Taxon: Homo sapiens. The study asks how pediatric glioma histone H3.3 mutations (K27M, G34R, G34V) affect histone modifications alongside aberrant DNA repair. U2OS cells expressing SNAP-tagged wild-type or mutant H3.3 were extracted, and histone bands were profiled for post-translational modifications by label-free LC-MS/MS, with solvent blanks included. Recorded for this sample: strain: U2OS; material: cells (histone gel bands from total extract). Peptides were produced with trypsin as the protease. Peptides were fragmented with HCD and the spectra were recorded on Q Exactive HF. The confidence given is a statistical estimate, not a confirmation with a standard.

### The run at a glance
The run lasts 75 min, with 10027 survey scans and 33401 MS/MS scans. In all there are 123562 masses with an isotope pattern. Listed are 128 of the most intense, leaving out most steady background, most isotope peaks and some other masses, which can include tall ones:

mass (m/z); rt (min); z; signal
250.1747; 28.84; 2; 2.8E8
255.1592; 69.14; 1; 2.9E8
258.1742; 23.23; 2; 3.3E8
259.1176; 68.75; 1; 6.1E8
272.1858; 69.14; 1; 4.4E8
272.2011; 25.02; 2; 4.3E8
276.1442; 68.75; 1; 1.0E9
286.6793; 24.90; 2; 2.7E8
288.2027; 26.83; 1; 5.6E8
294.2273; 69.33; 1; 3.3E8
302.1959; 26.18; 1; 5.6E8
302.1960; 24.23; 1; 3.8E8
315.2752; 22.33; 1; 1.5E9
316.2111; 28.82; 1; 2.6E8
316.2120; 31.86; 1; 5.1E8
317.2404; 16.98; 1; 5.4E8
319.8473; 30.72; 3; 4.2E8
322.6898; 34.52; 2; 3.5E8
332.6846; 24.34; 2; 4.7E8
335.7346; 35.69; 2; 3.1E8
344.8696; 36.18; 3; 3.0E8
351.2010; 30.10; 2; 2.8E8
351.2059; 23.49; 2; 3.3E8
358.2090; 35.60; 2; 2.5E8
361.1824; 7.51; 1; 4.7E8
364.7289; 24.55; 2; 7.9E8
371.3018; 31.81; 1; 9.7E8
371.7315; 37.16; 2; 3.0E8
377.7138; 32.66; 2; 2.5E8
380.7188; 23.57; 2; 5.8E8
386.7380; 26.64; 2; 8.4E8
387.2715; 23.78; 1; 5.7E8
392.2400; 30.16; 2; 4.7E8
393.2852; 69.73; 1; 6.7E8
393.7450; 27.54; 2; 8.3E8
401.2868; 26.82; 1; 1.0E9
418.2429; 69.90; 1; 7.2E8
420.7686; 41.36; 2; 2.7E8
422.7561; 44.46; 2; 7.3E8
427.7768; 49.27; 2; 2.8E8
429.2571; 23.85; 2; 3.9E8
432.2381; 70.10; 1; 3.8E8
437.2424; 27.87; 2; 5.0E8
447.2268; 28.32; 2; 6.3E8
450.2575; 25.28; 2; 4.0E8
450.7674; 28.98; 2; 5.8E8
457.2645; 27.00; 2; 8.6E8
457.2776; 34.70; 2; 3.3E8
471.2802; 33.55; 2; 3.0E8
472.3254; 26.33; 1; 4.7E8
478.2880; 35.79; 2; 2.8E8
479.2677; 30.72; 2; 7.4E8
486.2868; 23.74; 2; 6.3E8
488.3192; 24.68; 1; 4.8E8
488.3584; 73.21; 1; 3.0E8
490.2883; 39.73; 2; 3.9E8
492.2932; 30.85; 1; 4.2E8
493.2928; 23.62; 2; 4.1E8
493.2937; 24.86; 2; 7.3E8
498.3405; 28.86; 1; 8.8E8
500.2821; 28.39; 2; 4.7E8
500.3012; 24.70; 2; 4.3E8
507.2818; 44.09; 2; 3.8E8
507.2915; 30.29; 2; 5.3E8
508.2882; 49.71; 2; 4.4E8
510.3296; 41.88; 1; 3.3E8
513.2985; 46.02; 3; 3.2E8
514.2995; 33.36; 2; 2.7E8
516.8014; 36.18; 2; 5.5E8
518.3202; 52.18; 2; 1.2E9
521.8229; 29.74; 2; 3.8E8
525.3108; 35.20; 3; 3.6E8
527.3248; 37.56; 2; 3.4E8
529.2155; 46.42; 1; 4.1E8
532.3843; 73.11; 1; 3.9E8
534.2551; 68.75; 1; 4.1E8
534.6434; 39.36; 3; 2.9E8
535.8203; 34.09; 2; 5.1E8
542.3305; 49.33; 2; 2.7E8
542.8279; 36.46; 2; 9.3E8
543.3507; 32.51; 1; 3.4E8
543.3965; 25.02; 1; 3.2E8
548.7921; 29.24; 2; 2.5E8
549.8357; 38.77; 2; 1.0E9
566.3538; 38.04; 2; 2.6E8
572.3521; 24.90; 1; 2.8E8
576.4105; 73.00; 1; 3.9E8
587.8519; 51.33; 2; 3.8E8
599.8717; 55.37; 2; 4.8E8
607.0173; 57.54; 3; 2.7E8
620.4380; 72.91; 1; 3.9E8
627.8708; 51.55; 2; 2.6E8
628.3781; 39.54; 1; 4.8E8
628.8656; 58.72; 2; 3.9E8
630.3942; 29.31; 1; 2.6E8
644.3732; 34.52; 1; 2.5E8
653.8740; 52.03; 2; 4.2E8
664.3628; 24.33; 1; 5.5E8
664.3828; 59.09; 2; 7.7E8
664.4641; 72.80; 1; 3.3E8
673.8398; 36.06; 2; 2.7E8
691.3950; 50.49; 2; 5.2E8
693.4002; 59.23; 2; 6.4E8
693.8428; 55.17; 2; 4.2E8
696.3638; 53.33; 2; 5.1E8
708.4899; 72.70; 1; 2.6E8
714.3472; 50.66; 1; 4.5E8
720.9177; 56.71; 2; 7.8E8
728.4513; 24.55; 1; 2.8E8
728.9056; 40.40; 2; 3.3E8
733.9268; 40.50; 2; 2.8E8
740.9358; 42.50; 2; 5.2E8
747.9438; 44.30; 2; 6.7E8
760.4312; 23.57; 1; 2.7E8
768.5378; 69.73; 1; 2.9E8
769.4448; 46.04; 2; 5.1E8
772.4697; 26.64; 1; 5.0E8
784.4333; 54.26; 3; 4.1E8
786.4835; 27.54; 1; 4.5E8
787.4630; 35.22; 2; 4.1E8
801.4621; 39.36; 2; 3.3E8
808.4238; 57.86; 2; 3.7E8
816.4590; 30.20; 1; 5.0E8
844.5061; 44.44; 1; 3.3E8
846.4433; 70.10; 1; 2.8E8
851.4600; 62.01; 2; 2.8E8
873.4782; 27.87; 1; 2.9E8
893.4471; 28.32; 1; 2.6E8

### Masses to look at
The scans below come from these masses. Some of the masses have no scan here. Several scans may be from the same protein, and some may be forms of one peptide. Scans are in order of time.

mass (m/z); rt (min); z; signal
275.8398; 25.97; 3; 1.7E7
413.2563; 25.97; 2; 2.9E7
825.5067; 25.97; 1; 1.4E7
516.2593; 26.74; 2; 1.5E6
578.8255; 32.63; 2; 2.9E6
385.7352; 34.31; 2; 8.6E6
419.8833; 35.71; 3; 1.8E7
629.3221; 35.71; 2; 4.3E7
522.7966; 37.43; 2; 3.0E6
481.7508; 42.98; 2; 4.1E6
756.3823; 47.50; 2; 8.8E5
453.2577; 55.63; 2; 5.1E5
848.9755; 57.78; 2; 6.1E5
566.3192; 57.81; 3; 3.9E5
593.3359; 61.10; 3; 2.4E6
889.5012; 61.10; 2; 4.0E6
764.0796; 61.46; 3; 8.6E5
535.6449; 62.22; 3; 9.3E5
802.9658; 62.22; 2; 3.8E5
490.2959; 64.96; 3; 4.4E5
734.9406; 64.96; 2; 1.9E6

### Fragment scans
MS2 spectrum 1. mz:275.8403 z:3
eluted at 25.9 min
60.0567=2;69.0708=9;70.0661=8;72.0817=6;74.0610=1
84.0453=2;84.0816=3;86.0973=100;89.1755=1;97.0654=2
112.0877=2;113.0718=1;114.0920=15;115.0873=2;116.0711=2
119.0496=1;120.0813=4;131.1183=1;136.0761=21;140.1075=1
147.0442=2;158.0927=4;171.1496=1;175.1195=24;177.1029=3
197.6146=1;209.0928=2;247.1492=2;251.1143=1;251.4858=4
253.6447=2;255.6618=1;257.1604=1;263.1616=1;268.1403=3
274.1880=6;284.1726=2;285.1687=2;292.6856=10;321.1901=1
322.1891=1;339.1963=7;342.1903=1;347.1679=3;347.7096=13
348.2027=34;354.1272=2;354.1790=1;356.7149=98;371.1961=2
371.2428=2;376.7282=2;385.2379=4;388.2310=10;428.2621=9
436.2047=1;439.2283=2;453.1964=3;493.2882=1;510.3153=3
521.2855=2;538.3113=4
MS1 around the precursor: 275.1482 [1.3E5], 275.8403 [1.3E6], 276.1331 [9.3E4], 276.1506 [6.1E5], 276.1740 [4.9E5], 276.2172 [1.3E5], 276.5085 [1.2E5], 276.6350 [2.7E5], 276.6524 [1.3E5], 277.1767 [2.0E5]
Candidate: IQRGPVR
P(correct): 90%
Competing matches: LQRGPVR (5%)
The I/L forms fit the peaks equally well.
Identified fragments for the leading candidate: [(175.1195, "y1 +R"), (274.1880, "y2 +V"), (371.2428, "y3 +P"), (428.2621, "y4 +G"), (292.6856, "y5 2+ +R"), (356.7149, "y6 2+ +Q"), (158.0927, "y1-NH3"), (257.1604, "y2-NH3"), (284.1726, "y5-NH3 2+"), (348.2027, "y6-NH3 2+"), (285.1687, "int(QR)"), (342.1903, "int(QRG)"), (70.0661, "imm(P)"), (72.0817, "imm(V)"), (84.0453, "imm(Q-NH3)"), (86.0973, "imm(L/I)"), (112.0877, "imm(R-NH3)")]

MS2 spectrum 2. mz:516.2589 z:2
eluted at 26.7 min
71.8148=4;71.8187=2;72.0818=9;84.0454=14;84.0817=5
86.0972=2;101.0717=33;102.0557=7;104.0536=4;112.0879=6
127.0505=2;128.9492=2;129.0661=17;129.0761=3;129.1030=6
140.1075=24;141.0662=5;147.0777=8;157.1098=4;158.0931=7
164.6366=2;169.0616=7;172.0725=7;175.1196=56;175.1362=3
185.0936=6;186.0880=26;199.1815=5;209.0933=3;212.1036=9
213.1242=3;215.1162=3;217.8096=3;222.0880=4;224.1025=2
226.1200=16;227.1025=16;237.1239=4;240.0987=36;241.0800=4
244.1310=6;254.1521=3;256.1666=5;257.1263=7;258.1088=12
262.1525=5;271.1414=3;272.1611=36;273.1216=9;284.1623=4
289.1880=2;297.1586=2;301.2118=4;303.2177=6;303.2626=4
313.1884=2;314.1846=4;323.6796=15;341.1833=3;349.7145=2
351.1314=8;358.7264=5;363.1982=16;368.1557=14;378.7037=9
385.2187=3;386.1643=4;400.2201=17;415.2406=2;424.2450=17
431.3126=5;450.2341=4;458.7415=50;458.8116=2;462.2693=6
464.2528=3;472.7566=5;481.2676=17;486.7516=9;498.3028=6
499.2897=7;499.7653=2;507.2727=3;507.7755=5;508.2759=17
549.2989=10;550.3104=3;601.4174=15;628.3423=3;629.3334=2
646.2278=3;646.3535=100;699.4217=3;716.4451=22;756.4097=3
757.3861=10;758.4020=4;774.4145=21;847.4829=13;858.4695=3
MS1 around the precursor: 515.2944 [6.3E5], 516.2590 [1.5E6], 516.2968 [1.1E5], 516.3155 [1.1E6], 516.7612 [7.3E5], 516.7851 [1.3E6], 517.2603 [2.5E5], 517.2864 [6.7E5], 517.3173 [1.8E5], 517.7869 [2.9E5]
Candidate: EQQPSVTSR
P(correct): 99%
Identified fragments: [(175.1196, "y1 +R"), (262.1525, "y2 +S"), (363.1982, "y3 +T"), (462.2693, "y4 +V"), (549.2989, "y5 +S"), (646.3535, "y6 +P"), (323.6796, "y6 2+"), (774.4145, "y7 +Q"), (258.1088, "b2 +EQ"), (386.1643, "b3 +Q"), (157.1098, "y1-H2O"), (158.0931, "y1-NH3"), (628.3423, "y6-H2O"), (629.3334, "y6-NH3"), (756.4097, "y7-H2O"), (757.3861, "y7-NH3"), (378.7037, "y7-H2O 2+"), (240.0987, "b2-H2O"), (241.0800, "b2-NH3"), (368.1557, "b3-H2O"), (102.0557, "a1"), (284.1623, "int(PSV)"), (72.0818, "imm(V)"), (84.0454, "imm(E-H2O)"), (101.0717, "imm(Q)"), (112.0879, "imm(R-NH3)")]

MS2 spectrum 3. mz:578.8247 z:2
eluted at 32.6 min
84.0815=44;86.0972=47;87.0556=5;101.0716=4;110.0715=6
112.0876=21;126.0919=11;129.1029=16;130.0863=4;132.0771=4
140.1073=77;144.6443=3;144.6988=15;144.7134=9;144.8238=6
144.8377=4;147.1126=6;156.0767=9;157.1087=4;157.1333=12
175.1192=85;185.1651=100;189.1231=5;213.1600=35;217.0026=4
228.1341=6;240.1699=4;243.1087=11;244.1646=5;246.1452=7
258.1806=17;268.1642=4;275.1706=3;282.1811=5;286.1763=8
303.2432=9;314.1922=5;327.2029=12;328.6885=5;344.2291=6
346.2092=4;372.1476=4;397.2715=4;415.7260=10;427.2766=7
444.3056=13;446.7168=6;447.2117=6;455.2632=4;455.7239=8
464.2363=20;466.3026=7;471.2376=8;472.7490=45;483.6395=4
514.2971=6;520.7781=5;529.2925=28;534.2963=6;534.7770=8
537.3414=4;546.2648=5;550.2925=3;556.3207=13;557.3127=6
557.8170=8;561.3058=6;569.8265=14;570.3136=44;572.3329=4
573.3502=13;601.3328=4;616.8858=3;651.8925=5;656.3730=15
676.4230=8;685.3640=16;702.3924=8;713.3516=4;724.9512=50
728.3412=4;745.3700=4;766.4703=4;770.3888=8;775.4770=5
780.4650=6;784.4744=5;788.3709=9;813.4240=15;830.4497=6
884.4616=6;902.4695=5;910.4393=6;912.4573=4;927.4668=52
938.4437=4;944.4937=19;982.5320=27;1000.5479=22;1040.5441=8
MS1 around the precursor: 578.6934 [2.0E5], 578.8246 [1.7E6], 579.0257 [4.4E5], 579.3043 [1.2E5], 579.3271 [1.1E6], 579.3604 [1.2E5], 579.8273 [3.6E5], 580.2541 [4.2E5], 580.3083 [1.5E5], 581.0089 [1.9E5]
Candidate: VINQEELRR
P(correct): 99%
Identified fragments: [(175.1192, "y1 +R"), (444.3056, "y3 +LR"), (573.3502, "y4 +E"), (702.3924, "y5 +E"), (830.4497, "y6 +Q"), (415.7260, "y6 2+"), (944.4937, "y7 +N"), (472.7490, "y7 2+"), (529.2925, "y8 2+ +I"), (213.1600, "b2 +VI"), (327.2029, "b3 +N"), (455.2632, "b4 +Q"), (713.3516, "b6 +EE"), (982.5320, "b8 +LR"), (157.1087, "y1-H2O"), (314.1922, "y2-NH3"), (427.2766, "y3-NH3"), (556.3207, "y4-NH3"), (685.3640, "y5-NH3"), (813.4240, "y6-NH3"), (927.4668, "y7-NH3"), (464.2363, "y7-NH3 2+"), (1040.5441, "y8-NH3"), (520.7781, "y8-NH3 2+"), (185.1651, "a2"), (569.8265, "precursor-H2O 2+"), (570.3136, "precursor-NH3 2+"), (228.1341, "int(IN)"), (243.1087, "int(NQ)"), (86.0972, "imm(L/I)"), (87.0556, "imm(N)"), (101.0716, "imm(Q)"), (112.0876, "imm(R-NH3)")]

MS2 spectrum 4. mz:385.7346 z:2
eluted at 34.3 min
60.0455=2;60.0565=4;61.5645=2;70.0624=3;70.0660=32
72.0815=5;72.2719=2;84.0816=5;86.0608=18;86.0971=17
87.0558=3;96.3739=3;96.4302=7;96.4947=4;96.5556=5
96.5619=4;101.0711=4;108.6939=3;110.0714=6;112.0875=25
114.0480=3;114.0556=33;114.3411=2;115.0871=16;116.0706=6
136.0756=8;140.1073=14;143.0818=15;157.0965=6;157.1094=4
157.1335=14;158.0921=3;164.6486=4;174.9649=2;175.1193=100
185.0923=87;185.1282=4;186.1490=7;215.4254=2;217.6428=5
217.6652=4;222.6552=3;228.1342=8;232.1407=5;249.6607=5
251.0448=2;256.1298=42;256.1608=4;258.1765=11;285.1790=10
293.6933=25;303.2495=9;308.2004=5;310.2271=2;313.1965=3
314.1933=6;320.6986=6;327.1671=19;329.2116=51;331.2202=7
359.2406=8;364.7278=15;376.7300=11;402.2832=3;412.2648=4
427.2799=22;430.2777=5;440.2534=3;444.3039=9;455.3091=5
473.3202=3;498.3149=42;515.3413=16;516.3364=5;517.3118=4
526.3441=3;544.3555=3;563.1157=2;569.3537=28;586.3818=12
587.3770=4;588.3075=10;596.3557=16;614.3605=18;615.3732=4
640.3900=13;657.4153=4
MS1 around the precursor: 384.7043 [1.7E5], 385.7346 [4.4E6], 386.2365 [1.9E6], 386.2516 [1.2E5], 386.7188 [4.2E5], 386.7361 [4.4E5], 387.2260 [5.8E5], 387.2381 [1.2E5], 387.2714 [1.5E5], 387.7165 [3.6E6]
Candidate: (ac)-AAAALRR
P(correct): 99%
Identified fragments: [(175.1193, "y1 +R"), (331.2202, "y2 +R"), (444.3039, "y3 +L"), (515.3413, "y4 +A"), (258.1765, "y4 2+"), (586.3818, "y5 +A"), (293.6933, "y5 2+"), (657.4153, "y6 +A"), (329.2116, "y6 2+"), (114.0556, "b1 +(ac)-A"), (185.0923, "b2 +A"), (256.1298, "b3 +A"), (327.1671, "b4 +A"), (440.2534, "b5 +L"), (596.3557, "b6 +R"), (157.1094, "y1-H2O"), (158.0921, "y1-NH3"), (314.1933, "y2-NH3"), (427.2799, "y3-NH3"), (498.3149, "y4-NH3"), (249.6607, "y4-NH3 2+"), (569.3537, "y5-NH3"), (285.1790, "y5-NH3 2+"), (640.3900, "y6-NH3"), (320.6986, "y6-NH3 2+"), (86.0608, "a1"), (157.0965, "a2"), (228.1342, "a3"), (376.7300, "precursor-H2O 2+"), (115.0871, "int(AA-CO)"), (143.0818, "int(AA)"), (157.1335, "int(AL-CO)"), (185.1282, "int(AL)"), (412.2648, "int(AALR)"), (86.0971, "imm(L/I)"), (112.0875, "imm(R-NH3)")]

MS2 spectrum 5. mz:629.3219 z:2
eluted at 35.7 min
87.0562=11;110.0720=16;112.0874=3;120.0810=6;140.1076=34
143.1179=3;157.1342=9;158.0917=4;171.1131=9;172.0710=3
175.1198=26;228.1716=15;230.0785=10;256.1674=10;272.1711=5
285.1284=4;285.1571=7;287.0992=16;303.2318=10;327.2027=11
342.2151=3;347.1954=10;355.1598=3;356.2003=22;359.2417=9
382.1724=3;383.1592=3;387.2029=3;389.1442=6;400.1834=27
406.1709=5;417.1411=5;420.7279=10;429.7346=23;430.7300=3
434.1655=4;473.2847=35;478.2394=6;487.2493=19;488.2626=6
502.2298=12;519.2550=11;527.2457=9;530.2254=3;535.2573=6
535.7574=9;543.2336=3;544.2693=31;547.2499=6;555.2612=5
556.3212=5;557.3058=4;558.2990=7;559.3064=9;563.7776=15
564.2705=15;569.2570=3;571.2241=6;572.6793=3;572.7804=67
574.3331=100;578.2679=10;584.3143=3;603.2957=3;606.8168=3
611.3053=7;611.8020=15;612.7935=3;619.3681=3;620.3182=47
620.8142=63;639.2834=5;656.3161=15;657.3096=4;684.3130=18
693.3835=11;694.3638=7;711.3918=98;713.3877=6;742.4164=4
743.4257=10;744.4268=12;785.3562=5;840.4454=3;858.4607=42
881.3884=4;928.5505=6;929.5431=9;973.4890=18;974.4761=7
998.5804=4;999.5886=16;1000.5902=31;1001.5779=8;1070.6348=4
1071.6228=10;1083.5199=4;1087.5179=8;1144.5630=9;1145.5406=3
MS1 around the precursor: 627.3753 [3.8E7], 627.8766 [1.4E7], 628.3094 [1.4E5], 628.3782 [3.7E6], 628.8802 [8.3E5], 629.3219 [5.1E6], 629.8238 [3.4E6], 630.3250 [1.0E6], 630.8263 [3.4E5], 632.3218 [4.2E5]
Candidate: LGNDFHTNK(prop)R
P(correct): 90%
Identified fragments: [(175.1198, "y1 +R"), (359.2417, "y2 +K(prop)"), (473.2847, "y3 +N"), (574.3331, "y4 +T"), (711.3918, "y5 +H"), (356.2003, "y5 2+"), (858.4607, "y6 +F"), (429.7346, "y6 2+"), (973.4890, "y7 +D"), (487.2493, "y7 2+"), (544.2693, "y8 2+ +N"), (1144.5630, "y9 +G"), (572.7804, "y9 2+"), (171.1131, "b2 +LG"), (285.1571, "b3 +N"), (400.1834, "b4 +D"), (547.2499, "b5 +F"), (684.3130, "b6 +H"), (785.3562, "b7 +T"), (1083.5199, "b9 +NK(prop)"), (158.0917, "y1-NH3"), (342.2151, "y2-NH3"), (556.3212, "y4-H2O"), (557.3058, "y4-NH3"), (693.3835, "y5-H2O"), (694.3638, "y5-NH3"), (347.1954, "y5-H2O 2+"), (840.4454, "y6-H2O"), (420.7279, "y6-H2O 2+"), (478.2394, "y7-H2O 2+"), (535.7574, "y8-NH3 2+"), (563.7776, "y9-H2O 2+"), (564.2705, "y9-NH3 2+"), (382.1724, "b4-H2O"), (383.1592, "b4-NH3"), (530.2254, "b5-NH3"), (881.3884, "b8-H2O"), (143.1179, "a2"), (519.2550, "a5"), (656.3161, "a6"), (620.3182, "precursor-H2O 2+"), (620.8142, "precursor-NH3 2+"), (172.0710, "int(GN)"), (230.0785, "int(ND)"), (287.0992, "int(GND)"), (434.1655, "int(GNDF)"), (87.0562, "imm(N)"), (110.0720, "imm(H)"), (112.0874, "imm(R-NH3)"), (120.0810, "imm(F)")]

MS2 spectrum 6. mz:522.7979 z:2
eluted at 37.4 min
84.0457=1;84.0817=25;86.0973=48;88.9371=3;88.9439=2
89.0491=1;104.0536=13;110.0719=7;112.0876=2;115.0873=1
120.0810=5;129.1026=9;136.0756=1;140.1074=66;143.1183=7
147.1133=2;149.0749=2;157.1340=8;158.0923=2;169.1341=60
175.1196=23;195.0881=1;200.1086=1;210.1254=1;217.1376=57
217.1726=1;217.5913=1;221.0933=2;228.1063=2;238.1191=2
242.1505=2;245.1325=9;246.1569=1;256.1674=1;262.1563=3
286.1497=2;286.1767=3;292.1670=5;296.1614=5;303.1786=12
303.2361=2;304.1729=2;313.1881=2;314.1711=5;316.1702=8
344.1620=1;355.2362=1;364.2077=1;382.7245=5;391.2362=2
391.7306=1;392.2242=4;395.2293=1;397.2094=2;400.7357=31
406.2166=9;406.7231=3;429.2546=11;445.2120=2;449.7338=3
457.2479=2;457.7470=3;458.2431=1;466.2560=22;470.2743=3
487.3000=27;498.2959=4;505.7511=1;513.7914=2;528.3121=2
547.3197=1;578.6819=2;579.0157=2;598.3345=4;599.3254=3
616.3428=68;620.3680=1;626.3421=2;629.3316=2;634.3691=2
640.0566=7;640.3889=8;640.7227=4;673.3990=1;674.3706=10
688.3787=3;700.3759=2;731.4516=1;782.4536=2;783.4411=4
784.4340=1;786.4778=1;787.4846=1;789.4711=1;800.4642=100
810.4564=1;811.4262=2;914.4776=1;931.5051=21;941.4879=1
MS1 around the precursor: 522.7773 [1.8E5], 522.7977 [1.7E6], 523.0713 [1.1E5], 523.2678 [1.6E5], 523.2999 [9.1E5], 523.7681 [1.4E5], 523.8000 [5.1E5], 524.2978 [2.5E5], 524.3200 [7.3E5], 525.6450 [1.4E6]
Candidate: LMK(prop)EK(prop)QR
P(correct): 90%
Identified fragments: [(175.1196, "y1 +R"), (303.1786, "y2 +Q"), (487.3000, "y3 +K(prop)"), (616.3428, "y4 +E"), (800.4642, "y5 +K(prop)"), (400.7357, "y5 2+"), (931.5051, "y6 +M"), (466.2560, "y6 2+"), (245.1325, "b2 +LM"), (429.2546, "b3 +K(prop)"), (158.0923, "y1-NH3"), (286.1497, "y2-NH3"), (470.2743, "y3-NH3"), (598.3345, "y4-H2O"), (782.4536, "y5-H2O"), (783.4411, "y5-NH3"), (391.7306, "y5-H2O 2+"), (392.2242, "y5-NH3 2+"), (914.4776, "y6-NH3"), (457.2479, "y6-H2O 2+"), (457.7470, "y6-NH3 2+"), (217.1376, "a2"), (513.7914, "precursor-H2O 2+"), (286.1767, "int(K(prop)E-CO)"), (296.1614, "int(K(prop)E-H2O)"), (313.1881, "int(K(prop)Q)"), (314.1711, "int(K(prop)E)"), (316.1702, "int(MK(prop))"), (445.2120, "int(MK(prop)E)"), (498.2959, "int(K(prop)EK(prop))"), (629.3316, "int(MK(prop)EK(prop))"), (84.0457, "imm(E-H2O)"), (86.0973, "imm(L/I)"), (104.0536, "imm(M)"), (112.0876, "imm(R-NH3)")]

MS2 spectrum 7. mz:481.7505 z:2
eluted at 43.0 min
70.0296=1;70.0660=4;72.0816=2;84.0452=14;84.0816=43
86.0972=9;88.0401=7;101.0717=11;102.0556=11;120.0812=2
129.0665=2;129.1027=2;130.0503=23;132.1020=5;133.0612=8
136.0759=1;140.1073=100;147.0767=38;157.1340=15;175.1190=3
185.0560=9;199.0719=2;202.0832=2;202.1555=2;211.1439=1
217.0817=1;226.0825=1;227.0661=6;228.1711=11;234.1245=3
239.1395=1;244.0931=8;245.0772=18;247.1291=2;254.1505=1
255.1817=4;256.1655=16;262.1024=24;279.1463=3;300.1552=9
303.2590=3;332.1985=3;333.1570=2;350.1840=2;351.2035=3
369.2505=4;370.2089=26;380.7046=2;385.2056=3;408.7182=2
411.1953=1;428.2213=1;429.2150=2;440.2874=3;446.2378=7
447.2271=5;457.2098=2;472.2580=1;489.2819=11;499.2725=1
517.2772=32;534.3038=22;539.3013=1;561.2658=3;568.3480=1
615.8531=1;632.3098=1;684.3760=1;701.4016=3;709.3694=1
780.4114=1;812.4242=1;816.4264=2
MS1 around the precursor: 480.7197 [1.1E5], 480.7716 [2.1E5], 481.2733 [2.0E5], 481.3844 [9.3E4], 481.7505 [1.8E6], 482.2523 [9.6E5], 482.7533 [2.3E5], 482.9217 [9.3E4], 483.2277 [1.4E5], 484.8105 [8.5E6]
Candidate: K(prop)ANFK(prop)DQ
P(correct): 65%
Competing matches: (prop)-KANFK(prop)DQ (15%)
The peaks do not settle the modification site.
Identified fragments for the leading candidate: [(147.0767, "y1 +Q"), (262.1024, "y2 +D"), (256.1655, "b2 +K(prop)A"), (370.2089, "b3 +N"), (517.2772, "b4 +F"), (701.4016, "b5 +K(prop)"), (351.2035, "b5 2+"), (816.4264, "b6 +D"), (408.7182, "b6 2+"), (129.0665, "y1-H2O"), (130.0503, "y1-NH3"), (244.0931, "y2-H2O"), (245.0772, "y2-NH3"), (239.1395, "b2-NH3"), (499.2725, "b4-H2O"), (684.3760, "b5-NH3"), (157.1340, "a1"), (228.1711, "a2"), (489.2819, "a4"), (333.1570, "int(ANF)"), (446.2378, "int(NFK(prop))"), (447.2271, "int(FK(prop)D)"), (561.2658, "int(NFK(prop)D)"), (84.0452, "imm(Q-NH3)"), (88.0401, "imm(D)"), (101.0717, "imm(Q)"), (120.0812, "imm(F)")]

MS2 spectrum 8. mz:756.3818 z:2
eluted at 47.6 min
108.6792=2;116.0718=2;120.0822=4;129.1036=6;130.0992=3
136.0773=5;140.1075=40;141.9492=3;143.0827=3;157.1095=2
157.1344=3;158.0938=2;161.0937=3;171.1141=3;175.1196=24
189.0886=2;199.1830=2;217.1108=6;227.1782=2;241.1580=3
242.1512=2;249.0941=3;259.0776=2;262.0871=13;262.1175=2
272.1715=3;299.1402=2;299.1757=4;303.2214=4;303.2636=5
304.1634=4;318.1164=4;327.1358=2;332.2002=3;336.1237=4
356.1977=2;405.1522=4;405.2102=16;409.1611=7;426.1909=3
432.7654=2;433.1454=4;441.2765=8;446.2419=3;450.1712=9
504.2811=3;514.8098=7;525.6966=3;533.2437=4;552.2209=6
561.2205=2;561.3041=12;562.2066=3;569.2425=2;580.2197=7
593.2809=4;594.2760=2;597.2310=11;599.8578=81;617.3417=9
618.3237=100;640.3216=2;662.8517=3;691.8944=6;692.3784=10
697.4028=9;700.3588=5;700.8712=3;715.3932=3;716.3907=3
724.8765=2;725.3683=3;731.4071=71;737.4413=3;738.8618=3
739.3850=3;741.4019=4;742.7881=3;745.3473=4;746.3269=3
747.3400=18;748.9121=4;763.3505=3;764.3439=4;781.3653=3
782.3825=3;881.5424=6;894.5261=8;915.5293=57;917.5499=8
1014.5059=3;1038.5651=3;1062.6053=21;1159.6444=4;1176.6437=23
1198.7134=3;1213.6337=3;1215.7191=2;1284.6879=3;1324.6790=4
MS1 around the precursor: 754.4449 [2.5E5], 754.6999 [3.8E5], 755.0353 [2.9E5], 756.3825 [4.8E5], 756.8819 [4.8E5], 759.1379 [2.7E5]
Candidate: STM(ox)NFK(prop)IGGVTER
P(correct): 90%
Identified fragments: [(175.1196, "y1 +R"), (304.1634, "y2 +E"), (405.2102, "y3 +T"), (504.2811, "y4 +V"), (561.3041, "y5 +G"), (618.3237, "y6 +G"), (731.4071, "y7 +I"), (915.5293, "y8 +K(prop)"), (1062.6053, "y9 +F"), (1176.6437, "y10 +N"), (189.0886, "b2 +ST"), (336.1237, "b3 +M(ox)"), (450.1712, "b4 +N"), (597.2310, "b5 +F"), (781.3653, "b6 +K(prop)"), (157.1095, "y1-H2O"), (158.0938, "y1-NH3"), (318.1164, "b3-H2O"), (433.1454, "b4-NH3"), (763.3505, "b6-H2O"), (764.3439, "b6-NH3"), (161.0937, "a2"), (569.2425, "a5"), (171.1141, "int(IG)"), (249.0941, "int(TM(ox))"), (262.0871, "int(M(ox)N)"), (262.1175, "int(NF)"), (332.2002, "int(FK(prop))"), (446.2419, "int(NFK(prop))"), (593.2809, "int(M(ox)NFK(prop))"), (120.0822, "imm(F)")]

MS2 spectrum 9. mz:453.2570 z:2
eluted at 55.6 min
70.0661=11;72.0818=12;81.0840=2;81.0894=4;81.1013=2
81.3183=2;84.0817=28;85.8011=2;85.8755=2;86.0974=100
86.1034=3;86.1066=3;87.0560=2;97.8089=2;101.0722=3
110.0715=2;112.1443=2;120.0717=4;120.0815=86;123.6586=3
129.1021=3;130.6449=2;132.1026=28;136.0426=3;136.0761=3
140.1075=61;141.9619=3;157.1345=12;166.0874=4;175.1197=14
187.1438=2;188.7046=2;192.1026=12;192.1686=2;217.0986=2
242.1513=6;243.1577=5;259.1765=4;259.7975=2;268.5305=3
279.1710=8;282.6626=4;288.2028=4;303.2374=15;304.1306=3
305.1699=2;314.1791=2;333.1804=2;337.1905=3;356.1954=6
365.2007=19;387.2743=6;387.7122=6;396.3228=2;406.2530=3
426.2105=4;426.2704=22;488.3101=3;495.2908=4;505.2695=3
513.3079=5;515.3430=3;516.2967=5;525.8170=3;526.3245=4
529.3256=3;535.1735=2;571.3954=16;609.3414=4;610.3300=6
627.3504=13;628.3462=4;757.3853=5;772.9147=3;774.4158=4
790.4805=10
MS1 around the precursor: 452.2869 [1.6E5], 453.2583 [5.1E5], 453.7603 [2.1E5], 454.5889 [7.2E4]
Candidate: K(prop)GK(prop)SNFL
P(correct): 60%
Competing matches: (prop)-KGK(prop)SNFL (15%)
The peaks do not settle the modification site.
Identified fragments for the leading candidate: [(132.1026, "y1 +L"), (279.1710, "y2 +F"), (242.1513, "b2 +K(prop)G"), (426.2704, "b3 +K(prop)"), (513.3079, "b4 +S"), (627.3504, "b5 +N"), (314.1791, "b5 2+"), (774.4158, "b6 +F"), (387.7122, "b6 2+"), (495.2908, "b4-H2O"), (609.3414, "b5-H2O"), (610.3300, "b5-NH3"), (305.1699, "b5-H2O 2+"), (757.3853, "b6-NH3"), (157.1345, "a1"), (86.0974, "imm(L/I)"), (87.0560, "imm(N)"), (120.0815, "imm(F)")]

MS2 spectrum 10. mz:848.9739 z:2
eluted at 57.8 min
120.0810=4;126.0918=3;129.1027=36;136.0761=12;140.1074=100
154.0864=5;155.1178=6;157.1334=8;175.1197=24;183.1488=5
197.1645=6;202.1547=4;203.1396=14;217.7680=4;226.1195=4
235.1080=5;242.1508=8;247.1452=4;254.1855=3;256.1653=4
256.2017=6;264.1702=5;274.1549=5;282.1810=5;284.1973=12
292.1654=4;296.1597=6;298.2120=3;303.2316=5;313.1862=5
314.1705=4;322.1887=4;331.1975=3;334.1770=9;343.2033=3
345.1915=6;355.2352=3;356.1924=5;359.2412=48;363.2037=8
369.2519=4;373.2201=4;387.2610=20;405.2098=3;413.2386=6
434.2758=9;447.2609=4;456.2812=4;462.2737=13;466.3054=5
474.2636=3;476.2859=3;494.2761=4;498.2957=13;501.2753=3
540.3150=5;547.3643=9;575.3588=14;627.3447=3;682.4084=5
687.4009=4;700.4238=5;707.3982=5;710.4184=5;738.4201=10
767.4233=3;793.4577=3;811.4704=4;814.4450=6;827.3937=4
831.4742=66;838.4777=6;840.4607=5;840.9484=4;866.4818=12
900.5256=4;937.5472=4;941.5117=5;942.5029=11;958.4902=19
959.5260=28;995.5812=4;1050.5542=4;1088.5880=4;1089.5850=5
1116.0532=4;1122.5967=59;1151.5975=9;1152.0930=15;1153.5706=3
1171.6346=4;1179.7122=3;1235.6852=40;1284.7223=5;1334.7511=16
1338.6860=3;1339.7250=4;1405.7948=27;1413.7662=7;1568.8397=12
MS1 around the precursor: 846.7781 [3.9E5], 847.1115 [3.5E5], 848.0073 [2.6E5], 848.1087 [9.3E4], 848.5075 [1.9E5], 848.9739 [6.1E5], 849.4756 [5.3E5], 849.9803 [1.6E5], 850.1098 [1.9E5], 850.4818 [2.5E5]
Candidate: KYAVLYQPLFDK(prop)R
P(correct): 90%
Identified fragments: [(175.1197, "y1 +R"), (359.2412, "y2 +K(prop)"), (474.2636, "y3 +D"), (831.4742, "y6 +PLF"), (959.5260, "y7 +Q"), (1122.5967, "y8 +Y"), (1235.6852, "y9 +L"), (1334.7511, "y10 +V"), (1405.7948, "y11 +A"), (1568.8397, "y12 +Y"), (292.1654, "b2 +KY"), (363.2037, "b3 +A"), (462.2737, "b4 +V"), (575.3588, "b5 +L"), (738.4201, "b6 +Y"), (866.4818, "b7 +Q"), (814.4450, "y6-NH3"), (941.5117, "y7-H2O"), (942.5029, "y7-NH3"), (274.1549, "b2-H2O"), (345.1915, "b3-H2O"), (264.1702, "a2"), (434.2758, "a4"), (547.3643, "a5"), (840.4607, "precursor-NH3 2+"), (226.1195, "int(QP)"), (235.1080, "int(YA)"), (284.1973, "int(AVL)"), (334.1770, "int(YAV)"), (447.2609, "int(YAVL)"), (120.0810, "imm(F)"), (136.0761, "imm(Y)")]

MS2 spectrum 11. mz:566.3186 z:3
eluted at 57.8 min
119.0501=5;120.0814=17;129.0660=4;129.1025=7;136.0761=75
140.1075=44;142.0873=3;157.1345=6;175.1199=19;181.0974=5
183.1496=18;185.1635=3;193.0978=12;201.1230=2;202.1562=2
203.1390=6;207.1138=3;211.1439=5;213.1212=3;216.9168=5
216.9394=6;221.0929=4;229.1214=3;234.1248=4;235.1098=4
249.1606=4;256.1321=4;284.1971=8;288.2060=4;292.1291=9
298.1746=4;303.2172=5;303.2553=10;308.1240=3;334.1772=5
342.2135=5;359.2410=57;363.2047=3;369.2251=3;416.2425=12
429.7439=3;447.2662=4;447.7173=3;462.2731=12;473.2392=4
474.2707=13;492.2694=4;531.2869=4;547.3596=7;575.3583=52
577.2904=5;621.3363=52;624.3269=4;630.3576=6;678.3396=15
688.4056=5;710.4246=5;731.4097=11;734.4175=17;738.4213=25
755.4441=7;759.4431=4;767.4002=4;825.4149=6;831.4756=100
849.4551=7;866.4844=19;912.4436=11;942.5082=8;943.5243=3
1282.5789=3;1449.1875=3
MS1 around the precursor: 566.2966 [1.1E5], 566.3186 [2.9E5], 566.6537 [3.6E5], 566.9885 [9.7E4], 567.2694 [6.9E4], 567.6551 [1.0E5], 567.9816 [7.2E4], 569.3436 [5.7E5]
The same neutral mass as scan 10, at another charge and at about the same time. Shared peaks include scan 10's b4, b5, b6, b7, y1, y2, y3 and y6.
Candidate: KYAVLYQPLFDK(prop)R
P(correct): 90%
Identified fragments: [(175.1199, "y1 +R"), (359.2410, "y2 +K(prop)"), (474.2707, "y3 +D"), (621.3363, "y4 +F"), (734.4175, "y5 +L"), (831.4756, "y6 +P"), (416.2425, "y6 2+"), (363.2047, "b3 +KYA"), (462.2731, "b4 +V"), (575.3583, "b5 +L"), (738.4213, "b6 +Y"), (866.4844, "b7 +Q"), (342.2135, "y2-NH3"), (942.5082, "y7-NH3"), (849.4551, "b7-NH3"), (547.3596, "a5"), (710.4246, "a6"), (183.1496, "int(PL-CO)"), (207.1138, "int(YA-CO)"), (211.1439, "int(PL)"), (235.1098, "int(YA)"), (284.1971, "int(AVL)"), (292.1291, "int(YQ)"), (334.1772, "int(YAV)"), (473.2392, "int(PLFD)"), (120.0814, "imm(F)"), (136.0761, "imm(Y)")]

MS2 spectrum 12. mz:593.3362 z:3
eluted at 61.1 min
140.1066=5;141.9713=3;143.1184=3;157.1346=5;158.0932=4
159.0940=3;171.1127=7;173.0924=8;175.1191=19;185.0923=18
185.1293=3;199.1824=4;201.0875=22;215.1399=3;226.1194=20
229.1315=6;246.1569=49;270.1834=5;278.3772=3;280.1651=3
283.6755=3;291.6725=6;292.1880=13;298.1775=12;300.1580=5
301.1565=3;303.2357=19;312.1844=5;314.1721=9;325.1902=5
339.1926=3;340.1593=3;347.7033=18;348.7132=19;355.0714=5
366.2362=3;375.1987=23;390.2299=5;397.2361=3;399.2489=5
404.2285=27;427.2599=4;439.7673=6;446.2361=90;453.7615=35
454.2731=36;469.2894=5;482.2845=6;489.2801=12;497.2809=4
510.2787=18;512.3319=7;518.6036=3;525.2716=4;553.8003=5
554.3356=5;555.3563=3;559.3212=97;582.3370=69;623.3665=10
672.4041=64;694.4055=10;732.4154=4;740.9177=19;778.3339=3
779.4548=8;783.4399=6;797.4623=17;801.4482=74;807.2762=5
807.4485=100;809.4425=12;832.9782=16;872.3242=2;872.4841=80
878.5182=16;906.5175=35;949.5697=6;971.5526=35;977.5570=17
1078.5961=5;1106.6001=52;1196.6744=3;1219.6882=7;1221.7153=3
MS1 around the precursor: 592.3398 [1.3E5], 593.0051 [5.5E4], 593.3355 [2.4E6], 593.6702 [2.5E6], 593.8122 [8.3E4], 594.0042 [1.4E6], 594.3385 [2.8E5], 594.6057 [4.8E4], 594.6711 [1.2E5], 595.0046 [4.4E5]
Candidate: (ac)-AALRQPQVAELLAEAR
P(correct): 99%
Identified fragments: [(175.1191, "y1 +R"), (246.1569, "y2 +A"), (375.1987, "y3 +E"), (446.2361, "y4 +A"), (559.3212, "y5 +L"), (280.1651, "y5 2+"), (672.4041, "y6 +L"), (801.4482, "y7 +E"), (872.4841, "y8 +A"), (971.5526, "y9 +V"), (1196.6744, "y11 +PQ"), (740.9177, "y13 2+ +RQ"), (797.4623, "y14 2+ +L"), (832.9782, "y15 2+ +A"), (185.0923, "b2 +(ac)-AA"), (298.1775, "b3 +L"), (454.2731, "b4 +R"), (582.3370, "b5 +Q"), (291.6725, "b5 2+"), (807.4485, "b7 +PQ"), (404.2285, "b7 2+"), (906.5175, "b8 +V"), (453.7615, "b8 2+"), (977.5570, "b9 +A"), (489.2801, "b9 2+"), (1106.6001, "b10 +E"), (553.8003, "b10 2+"), (1219.6882, "b11 +L"), (158.0932, "y1-NH3"), (229.1315, "y2-NH3"), (783.4399, "y7-H2O"), (270.1834, "a3"), (779.4548, "a7"), (878.5182, "a8"), (1078.5961, "a10"), (143.1184, "int(VA-CO)"), (157.1346, "int(AL-CO)"), (171.1127, "int(VA)"), (173.0924, "int(AE-CO)"), (185.1293, "int(AL)"), (201.0875, "int(AE)"), (226.1194, "int(QP)"), (300.1580, "int(VAE)"), (314.1721, "int(AEL)"), (325.1902, "int(PQV)"), (469.2894, "int(ALRQ)"), (510.2787, "int(RQPQ)"), (525.2716, "int(PQVAE)")]

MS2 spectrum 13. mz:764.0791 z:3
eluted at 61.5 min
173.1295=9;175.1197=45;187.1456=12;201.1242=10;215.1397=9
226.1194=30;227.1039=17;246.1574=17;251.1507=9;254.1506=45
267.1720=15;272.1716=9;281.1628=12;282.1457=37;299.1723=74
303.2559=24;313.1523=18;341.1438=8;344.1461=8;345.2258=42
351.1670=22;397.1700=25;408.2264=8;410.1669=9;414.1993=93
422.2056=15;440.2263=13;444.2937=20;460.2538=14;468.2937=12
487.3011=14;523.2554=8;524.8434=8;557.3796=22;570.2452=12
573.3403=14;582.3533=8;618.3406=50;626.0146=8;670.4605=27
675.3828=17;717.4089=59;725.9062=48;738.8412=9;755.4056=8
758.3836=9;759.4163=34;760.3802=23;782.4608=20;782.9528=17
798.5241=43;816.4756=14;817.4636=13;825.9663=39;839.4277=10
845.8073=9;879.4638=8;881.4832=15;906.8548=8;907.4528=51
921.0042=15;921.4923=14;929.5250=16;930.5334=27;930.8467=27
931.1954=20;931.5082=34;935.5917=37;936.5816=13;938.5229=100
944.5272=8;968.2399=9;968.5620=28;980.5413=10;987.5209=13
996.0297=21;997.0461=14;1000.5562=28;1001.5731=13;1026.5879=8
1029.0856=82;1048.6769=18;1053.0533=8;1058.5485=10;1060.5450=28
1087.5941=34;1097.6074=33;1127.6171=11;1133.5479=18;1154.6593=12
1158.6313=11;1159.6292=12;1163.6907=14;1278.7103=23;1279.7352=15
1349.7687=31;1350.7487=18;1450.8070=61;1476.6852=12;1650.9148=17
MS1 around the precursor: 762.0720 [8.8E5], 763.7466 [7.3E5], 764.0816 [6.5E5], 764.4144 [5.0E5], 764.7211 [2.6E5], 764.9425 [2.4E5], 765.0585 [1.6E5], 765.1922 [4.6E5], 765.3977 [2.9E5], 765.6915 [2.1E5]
Candidate: K(prop)NDPQSITADDLHQLLVVAR with an M+1 precursor
P(correct): 65%
Competing matches: (prop)-KNDPQSITADDLHQLLVVAR with an M+1 precursor (10%)
The peaks do not settle the modification site.
Identified fragments for the leading candidate: [(175.1197, "y1 +R"), (246.1574, "y2 +A"), (345.2258, "y3 +V"), (444.2937, "y4 +V"), (557.3796, "y5 +L"), (670.4605, "y6 +L"), (798.5241, "y7 +Q"), (935.5917, "y8 +H"), (468.2937, "y8 2+"), (1048.6769, "y9 +L"), (524.8434, "y9 2+"), (1163.6907, "y10 +D"), (582.3533, "y10 2+"), (1278.7103, "y11 +D"), (1349.7687, "y12 +A"), (675.3828, "y12 2+"), (1450.8070, "y13 +T"), (725.9062, "y13 2+"), (1650.9148, "y15 +SI"), (825.9663, "y15 2+"), (938.5229, "y17 2+ +PQ"), (626.0146, "y17 3+"), (996.0297, "y18 2+ +D"), (1053.0533, "y19 2+ +N"), (299.1723, "b2 +K(prop)N"), (414.1993, "b3 +D"), (839.4277, "b7"), (573.3403, "y10-H2O 2+"), (817.4636, "y15-NH3 2+"), (881.4832, "y16-NH3 2+"), (929.5250, "y17-H2O 2+"), (987.5209, "y18-NH3 2+"), (281.1628, "b2-H2O"), (282.1457, "b2-NH3"), (397.1700, "b3-NH3"), (173.1295, "int(SI-CO)"), (187.1456, "int(IT-CO)"), (201.1242, "int(SI)"), (215.1397, "int(IT)"), (226.1194, "int(PQ)"), (251.1507, "int(LH)"), (313.1523, "int(PQS)"), (344.1461, "int(DDL)")]

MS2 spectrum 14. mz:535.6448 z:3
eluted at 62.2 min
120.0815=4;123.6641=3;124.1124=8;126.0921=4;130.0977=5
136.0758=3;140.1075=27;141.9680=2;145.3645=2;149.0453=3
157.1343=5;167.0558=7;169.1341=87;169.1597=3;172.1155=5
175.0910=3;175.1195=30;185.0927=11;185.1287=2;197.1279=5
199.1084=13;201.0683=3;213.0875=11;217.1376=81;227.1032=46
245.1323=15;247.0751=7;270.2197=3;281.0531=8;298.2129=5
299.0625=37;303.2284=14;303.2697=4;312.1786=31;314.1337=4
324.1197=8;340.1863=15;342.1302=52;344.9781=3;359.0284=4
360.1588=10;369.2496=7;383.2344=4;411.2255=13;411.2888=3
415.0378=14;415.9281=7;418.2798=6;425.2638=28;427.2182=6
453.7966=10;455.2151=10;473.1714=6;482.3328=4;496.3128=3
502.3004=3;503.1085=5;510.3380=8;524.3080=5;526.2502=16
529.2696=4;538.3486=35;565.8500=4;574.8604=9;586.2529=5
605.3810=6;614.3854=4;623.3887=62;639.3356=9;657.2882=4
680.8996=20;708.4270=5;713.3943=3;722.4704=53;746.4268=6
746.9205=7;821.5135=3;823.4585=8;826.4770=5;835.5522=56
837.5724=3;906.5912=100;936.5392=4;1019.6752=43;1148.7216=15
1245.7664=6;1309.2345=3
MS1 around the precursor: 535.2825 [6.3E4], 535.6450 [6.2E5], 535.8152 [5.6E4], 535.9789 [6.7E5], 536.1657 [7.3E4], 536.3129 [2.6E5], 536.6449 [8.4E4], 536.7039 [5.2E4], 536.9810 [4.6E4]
Candidate: IMDPEIALK(prop)ILHR
P(correct): 90%
Identified fragments: [(175.1195, "y1 +R"), (312.1786, "y2 +H"), (425.2638, "y3 +L"), (538.3486, "y4 +I"), (722.4704, "y5 +K(prop)"), (835.5522, "y6 +L"), (418.2798, "y6 2+"), (906.5912, "y7 +A"), (453.7966, "y7 2+"), (1019.6752, "y8 +I"), (510.3380, "y8 2+"), (1148.7216, "y9 +E"), (574.8604, "y9 2+"), (1245.7664, "y10 +P"), (623.3887, "y10 2+"), (415.9281, "y10 3+"), (680.8996, "y11 2+ +D"), (746.4268, "y12 2+ +M"), (245.1323, "b2 +IM"), (360.1588, "b3 +D"), (586.2529, "b5 +PE"), (565.8500, "y9-H2O 2+"), (614.3854, "y10-H2O 2+"), (217.1376, "a2"), (157.1343, "int(IA-CO)"), (185.0927, "int(DP-CO)"), (185.1287, "int(IA)"), (199.1084, "int(PE-CO)"), (213.0875, "int(DP)"), (227.1032, "int(PE)"), (247.0751, "int(MD)"), (270.2197, "int(LK(prop)-CO)"), (298.2129, "int(LK(prop))"), (324.1197, "int(DPE-H2O)"), (340.1863, "int(PEI)"), (342.1302, "int(DPE)"), (369.2496, "int(ALK(prop))"), (411.2255, "int(PEIA)"), (455.2151, "int(DPEI)"), (473.1714, "int(MDPE)"), (482.3328, "int(IALK(prop))"), (524.3080, "int(PEIAL)"), (708.4270, "int(PEIALK(prop))")]

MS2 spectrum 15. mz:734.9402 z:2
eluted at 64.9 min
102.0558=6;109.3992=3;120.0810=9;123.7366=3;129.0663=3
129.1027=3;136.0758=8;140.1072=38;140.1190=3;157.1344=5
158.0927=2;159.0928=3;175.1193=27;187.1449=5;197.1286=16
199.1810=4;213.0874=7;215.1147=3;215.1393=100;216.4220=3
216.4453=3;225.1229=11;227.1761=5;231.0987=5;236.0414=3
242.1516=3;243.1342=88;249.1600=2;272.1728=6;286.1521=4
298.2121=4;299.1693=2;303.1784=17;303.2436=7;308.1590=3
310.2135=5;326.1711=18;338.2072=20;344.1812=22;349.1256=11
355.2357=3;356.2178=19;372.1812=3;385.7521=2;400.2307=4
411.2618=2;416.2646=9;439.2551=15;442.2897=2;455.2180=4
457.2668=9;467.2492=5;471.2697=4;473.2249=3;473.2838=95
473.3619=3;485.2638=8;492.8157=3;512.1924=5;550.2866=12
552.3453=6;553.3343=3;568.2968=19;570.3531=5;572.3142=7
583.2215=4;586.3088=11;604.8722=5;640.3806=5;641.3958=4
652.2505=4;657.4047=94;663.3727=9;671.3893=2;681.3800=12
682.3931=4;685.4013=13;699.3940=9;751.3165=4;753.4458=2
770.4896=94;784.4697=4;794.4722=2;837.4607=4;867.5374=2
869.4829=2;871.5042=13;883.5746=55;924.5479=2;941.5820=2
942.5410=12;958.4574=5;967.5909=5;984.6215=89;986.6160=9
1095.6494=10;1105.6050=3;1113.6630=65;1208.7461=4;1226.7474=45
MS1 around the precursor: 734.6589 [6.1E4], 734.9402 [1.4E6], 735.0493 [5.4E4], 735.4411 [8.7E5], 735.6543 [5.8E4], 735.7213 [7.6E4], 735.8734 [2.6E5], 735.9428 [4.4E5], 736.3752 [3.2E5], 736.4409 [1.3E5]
Candidate: EILETLIK(prop)GLQR
P(correct): 90%
Identified fragments: [(175.1193, "y1 +R"), (303.1784, "y2 +Q"), (416.2646, "y3 +L"), (473.2838, "y4 +G"), (657.4047, "y5 +K(prop)"), (770.4896, "y6 +I"), (385.7521, "y6 2+"), (883.5746, "y7 +L"), (442.2897, "y7 2+"), (984.6215, "y8 +T"), (492.8157, "y8 2+"), (1113.6630, "y9 +E"), (1226.7474, "y10 +L"), (243.1342, "b2 +EI"), (356.2178, "b3 +L"), (485.2638, "b4 +E"), (586.3088, "b5 +T"), (699.3940, "b6 +L"), (158.0927, "y1-NH3"), (286.1521, "y2-NH3"), (640.3806, "y5-NH3"), (967.5909, "y8-NH3"), (1095.6494, "y9-H2O"), (1208.7461, "y10-H2O"), (604.8722, "y10-H2O 2+"), (225.1229, "b2-H2O"), (338.2072, "b3-H2O"), (467.2492, "b4-H2O"), (568.2968, "b5-H2O"), (681.3800, "b6-H2O"), (794.4722, "b7-H2O"), (102.0558, "a1"), (215.1393, "a2"), (457.2668, "a4"), (199.1810, "int(IL-CO)"), (213.0874, "int(ET-H2O)"), (227.1761, "int(IL)"), (231.0987, "int(ET)"), (242.1516, "int(K(prop)G)"), (298.2121, "int(IK(prop))"), (299.1693, "int(GLQ)"), (326.1711, "int(LET-H2O)"), (344.1812, "int(LET)"), (355.2357, "int(IK(prop)G)")]

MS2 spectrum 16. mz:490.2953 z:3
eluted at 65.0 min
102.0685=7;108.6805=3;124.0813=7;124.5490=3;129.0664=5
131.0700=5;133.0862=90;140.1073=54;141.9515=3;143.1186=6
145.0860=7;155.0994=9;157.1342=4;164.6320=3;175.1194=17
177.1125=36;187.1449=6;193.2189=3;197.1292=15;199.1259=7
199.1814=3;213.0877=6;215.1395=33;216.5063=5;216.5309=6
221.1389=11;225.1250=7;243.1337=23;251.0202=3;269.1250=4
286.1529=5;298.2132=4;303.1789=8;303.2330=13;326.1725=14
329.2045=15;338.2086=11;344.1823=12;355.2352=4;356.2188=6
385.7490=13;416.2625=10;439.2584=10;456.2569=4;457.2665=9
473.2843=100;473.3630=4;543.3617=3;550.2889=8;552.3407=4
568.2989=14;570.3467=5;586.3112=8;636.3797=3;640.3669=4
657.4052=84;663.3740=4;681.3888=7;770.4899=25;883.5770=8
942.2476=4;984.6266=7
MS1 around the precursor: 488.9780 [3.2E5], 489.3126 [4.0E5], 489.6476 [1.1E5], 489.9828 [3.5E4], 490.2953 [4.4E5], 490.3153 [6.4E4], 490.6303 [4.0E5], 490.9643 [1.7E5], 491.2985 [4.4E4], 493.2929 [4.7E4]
The same neutral mass as scan 15, in a different charge state and at about the same time. The peaks in common include scan 15's y2, y3, y4, y5, y6, y6 2+, y7 and y8.
Candidate: EILETLIK(prop)GLQR
P(correct): 90%
Identified fragments: [(175.1194, "y1 +R"), (303.1789, "y2 +Q"), (416.2625, "y3 +L"), (473.2843, "y4 +G"), (657.4052, "y5 +K(prop)"), (329.2045, "y5 2+"), (770.4899, "y6 +I"), (385.7490, "y6 2+"), (883.5770, "y7 +L"), (984.6266, "y8 +T"), (243.1337, "b2 +EI"), (356.2188, "b3 +L"), (586.3112, "b5 +ET"), (286.1529, "y2-NH3"), (456.2569, "y4-NH3"), (225.1250, "b2-H2O"), (338.2086, "b3-H2O"), (568.2989, "b5-H2O"), (681.3888, "b6-H2O"), (215.1395, "a2"), (298.2132, "int(IK(prop))"), (326.1725, "int(LET-H2O)"), (344.1823, "int(LET)"), (355.2352, "int(IK(prop)G)"), (457.2665, "int(ILET)")]

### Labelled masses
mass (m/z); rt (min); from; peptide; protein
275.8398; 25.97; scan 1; IQRGPVR; RPS17 (or a close relative)
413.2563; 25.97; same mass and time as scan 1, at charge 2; IQRGPVR; RPS17 (or a close relative)
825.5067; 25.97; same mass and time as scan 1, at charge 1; IQRGPVR; RPS17 (or a close relative)
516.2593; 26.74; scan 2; EQQPSVTSR; DNAJB2
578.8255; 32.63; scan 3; VINQEELRR; ZNF830
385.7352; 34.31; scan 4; (ac)-AAAALRR; GALK1 (or a close relative)
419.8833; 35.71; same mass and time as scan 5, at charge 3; LGNDFHTNK(prop)R; RPS17
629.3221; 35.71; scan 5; LGNDFHTNK(prop)R; RPS17
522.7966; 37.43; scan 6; LMK(prop)EK(prop)QR; ZNF830
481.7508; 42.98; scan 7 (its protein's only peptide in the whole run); K(prop)ANFK(prop)DQ (site uncertain); ECHS1 (rests on one peptide)
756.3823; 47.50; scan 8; STM(ox)NFK(prop)IGGVTER; FH
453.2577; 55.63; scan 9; K(prop)GK(prop)SNFL (uncertain); POLR1F, if the peptide is right
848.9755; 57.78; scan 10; KYAVLYQPLFDK(prop)R; NAP1L1
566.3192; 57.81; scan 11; KYAVLYQPLFDK(prop)R; NAP1L1
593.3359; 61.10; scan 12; (ac)-AALRQPQVAELLAEAR; GALK1
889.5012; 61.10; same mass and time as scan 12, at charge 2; (ac)-AALRQPQVAELLAEAR; GALK1
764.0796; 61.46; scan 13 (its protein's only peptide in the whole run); K(prop)NDPQSITADDLHQLLVVAR with an M+1 precursor (uncertain); MCMBP, if the peptide is right (rests on one peptide)
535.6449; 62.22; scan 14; IMDPEIALK(prop)ILHR; CSTF2T
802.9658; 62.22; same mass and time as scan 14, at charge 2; IMDPEIALK(prop)ILHR; CSTF2T
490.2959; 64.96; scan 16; EILETLIK(prop)GLQR; GFPT1
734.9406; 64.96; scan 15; EILETLIK(prop)GLQR; GFPT1

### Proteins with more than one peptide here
- Scans 1 and 5: 2 peptides of Small ribosomal subunit protein eS17 (RPS17, P08708). These scans cover residues 24-33 and 61-67 of its 135 residues. 1 of the peptides could also come from a close relative.
- Scans 3 and 6: 2 peptides of Zinc finger protein 830 (ZNF830, Q96NB3). These scans cover residues 15-30 of its 372 residues.
- Scans 4 and 12: 2 peptides of Galactokinase (GALK1, P51570). These scans cover residues 2-17 and 291-297 of its 392 residues. 1 of the peptides could also come from a close relative.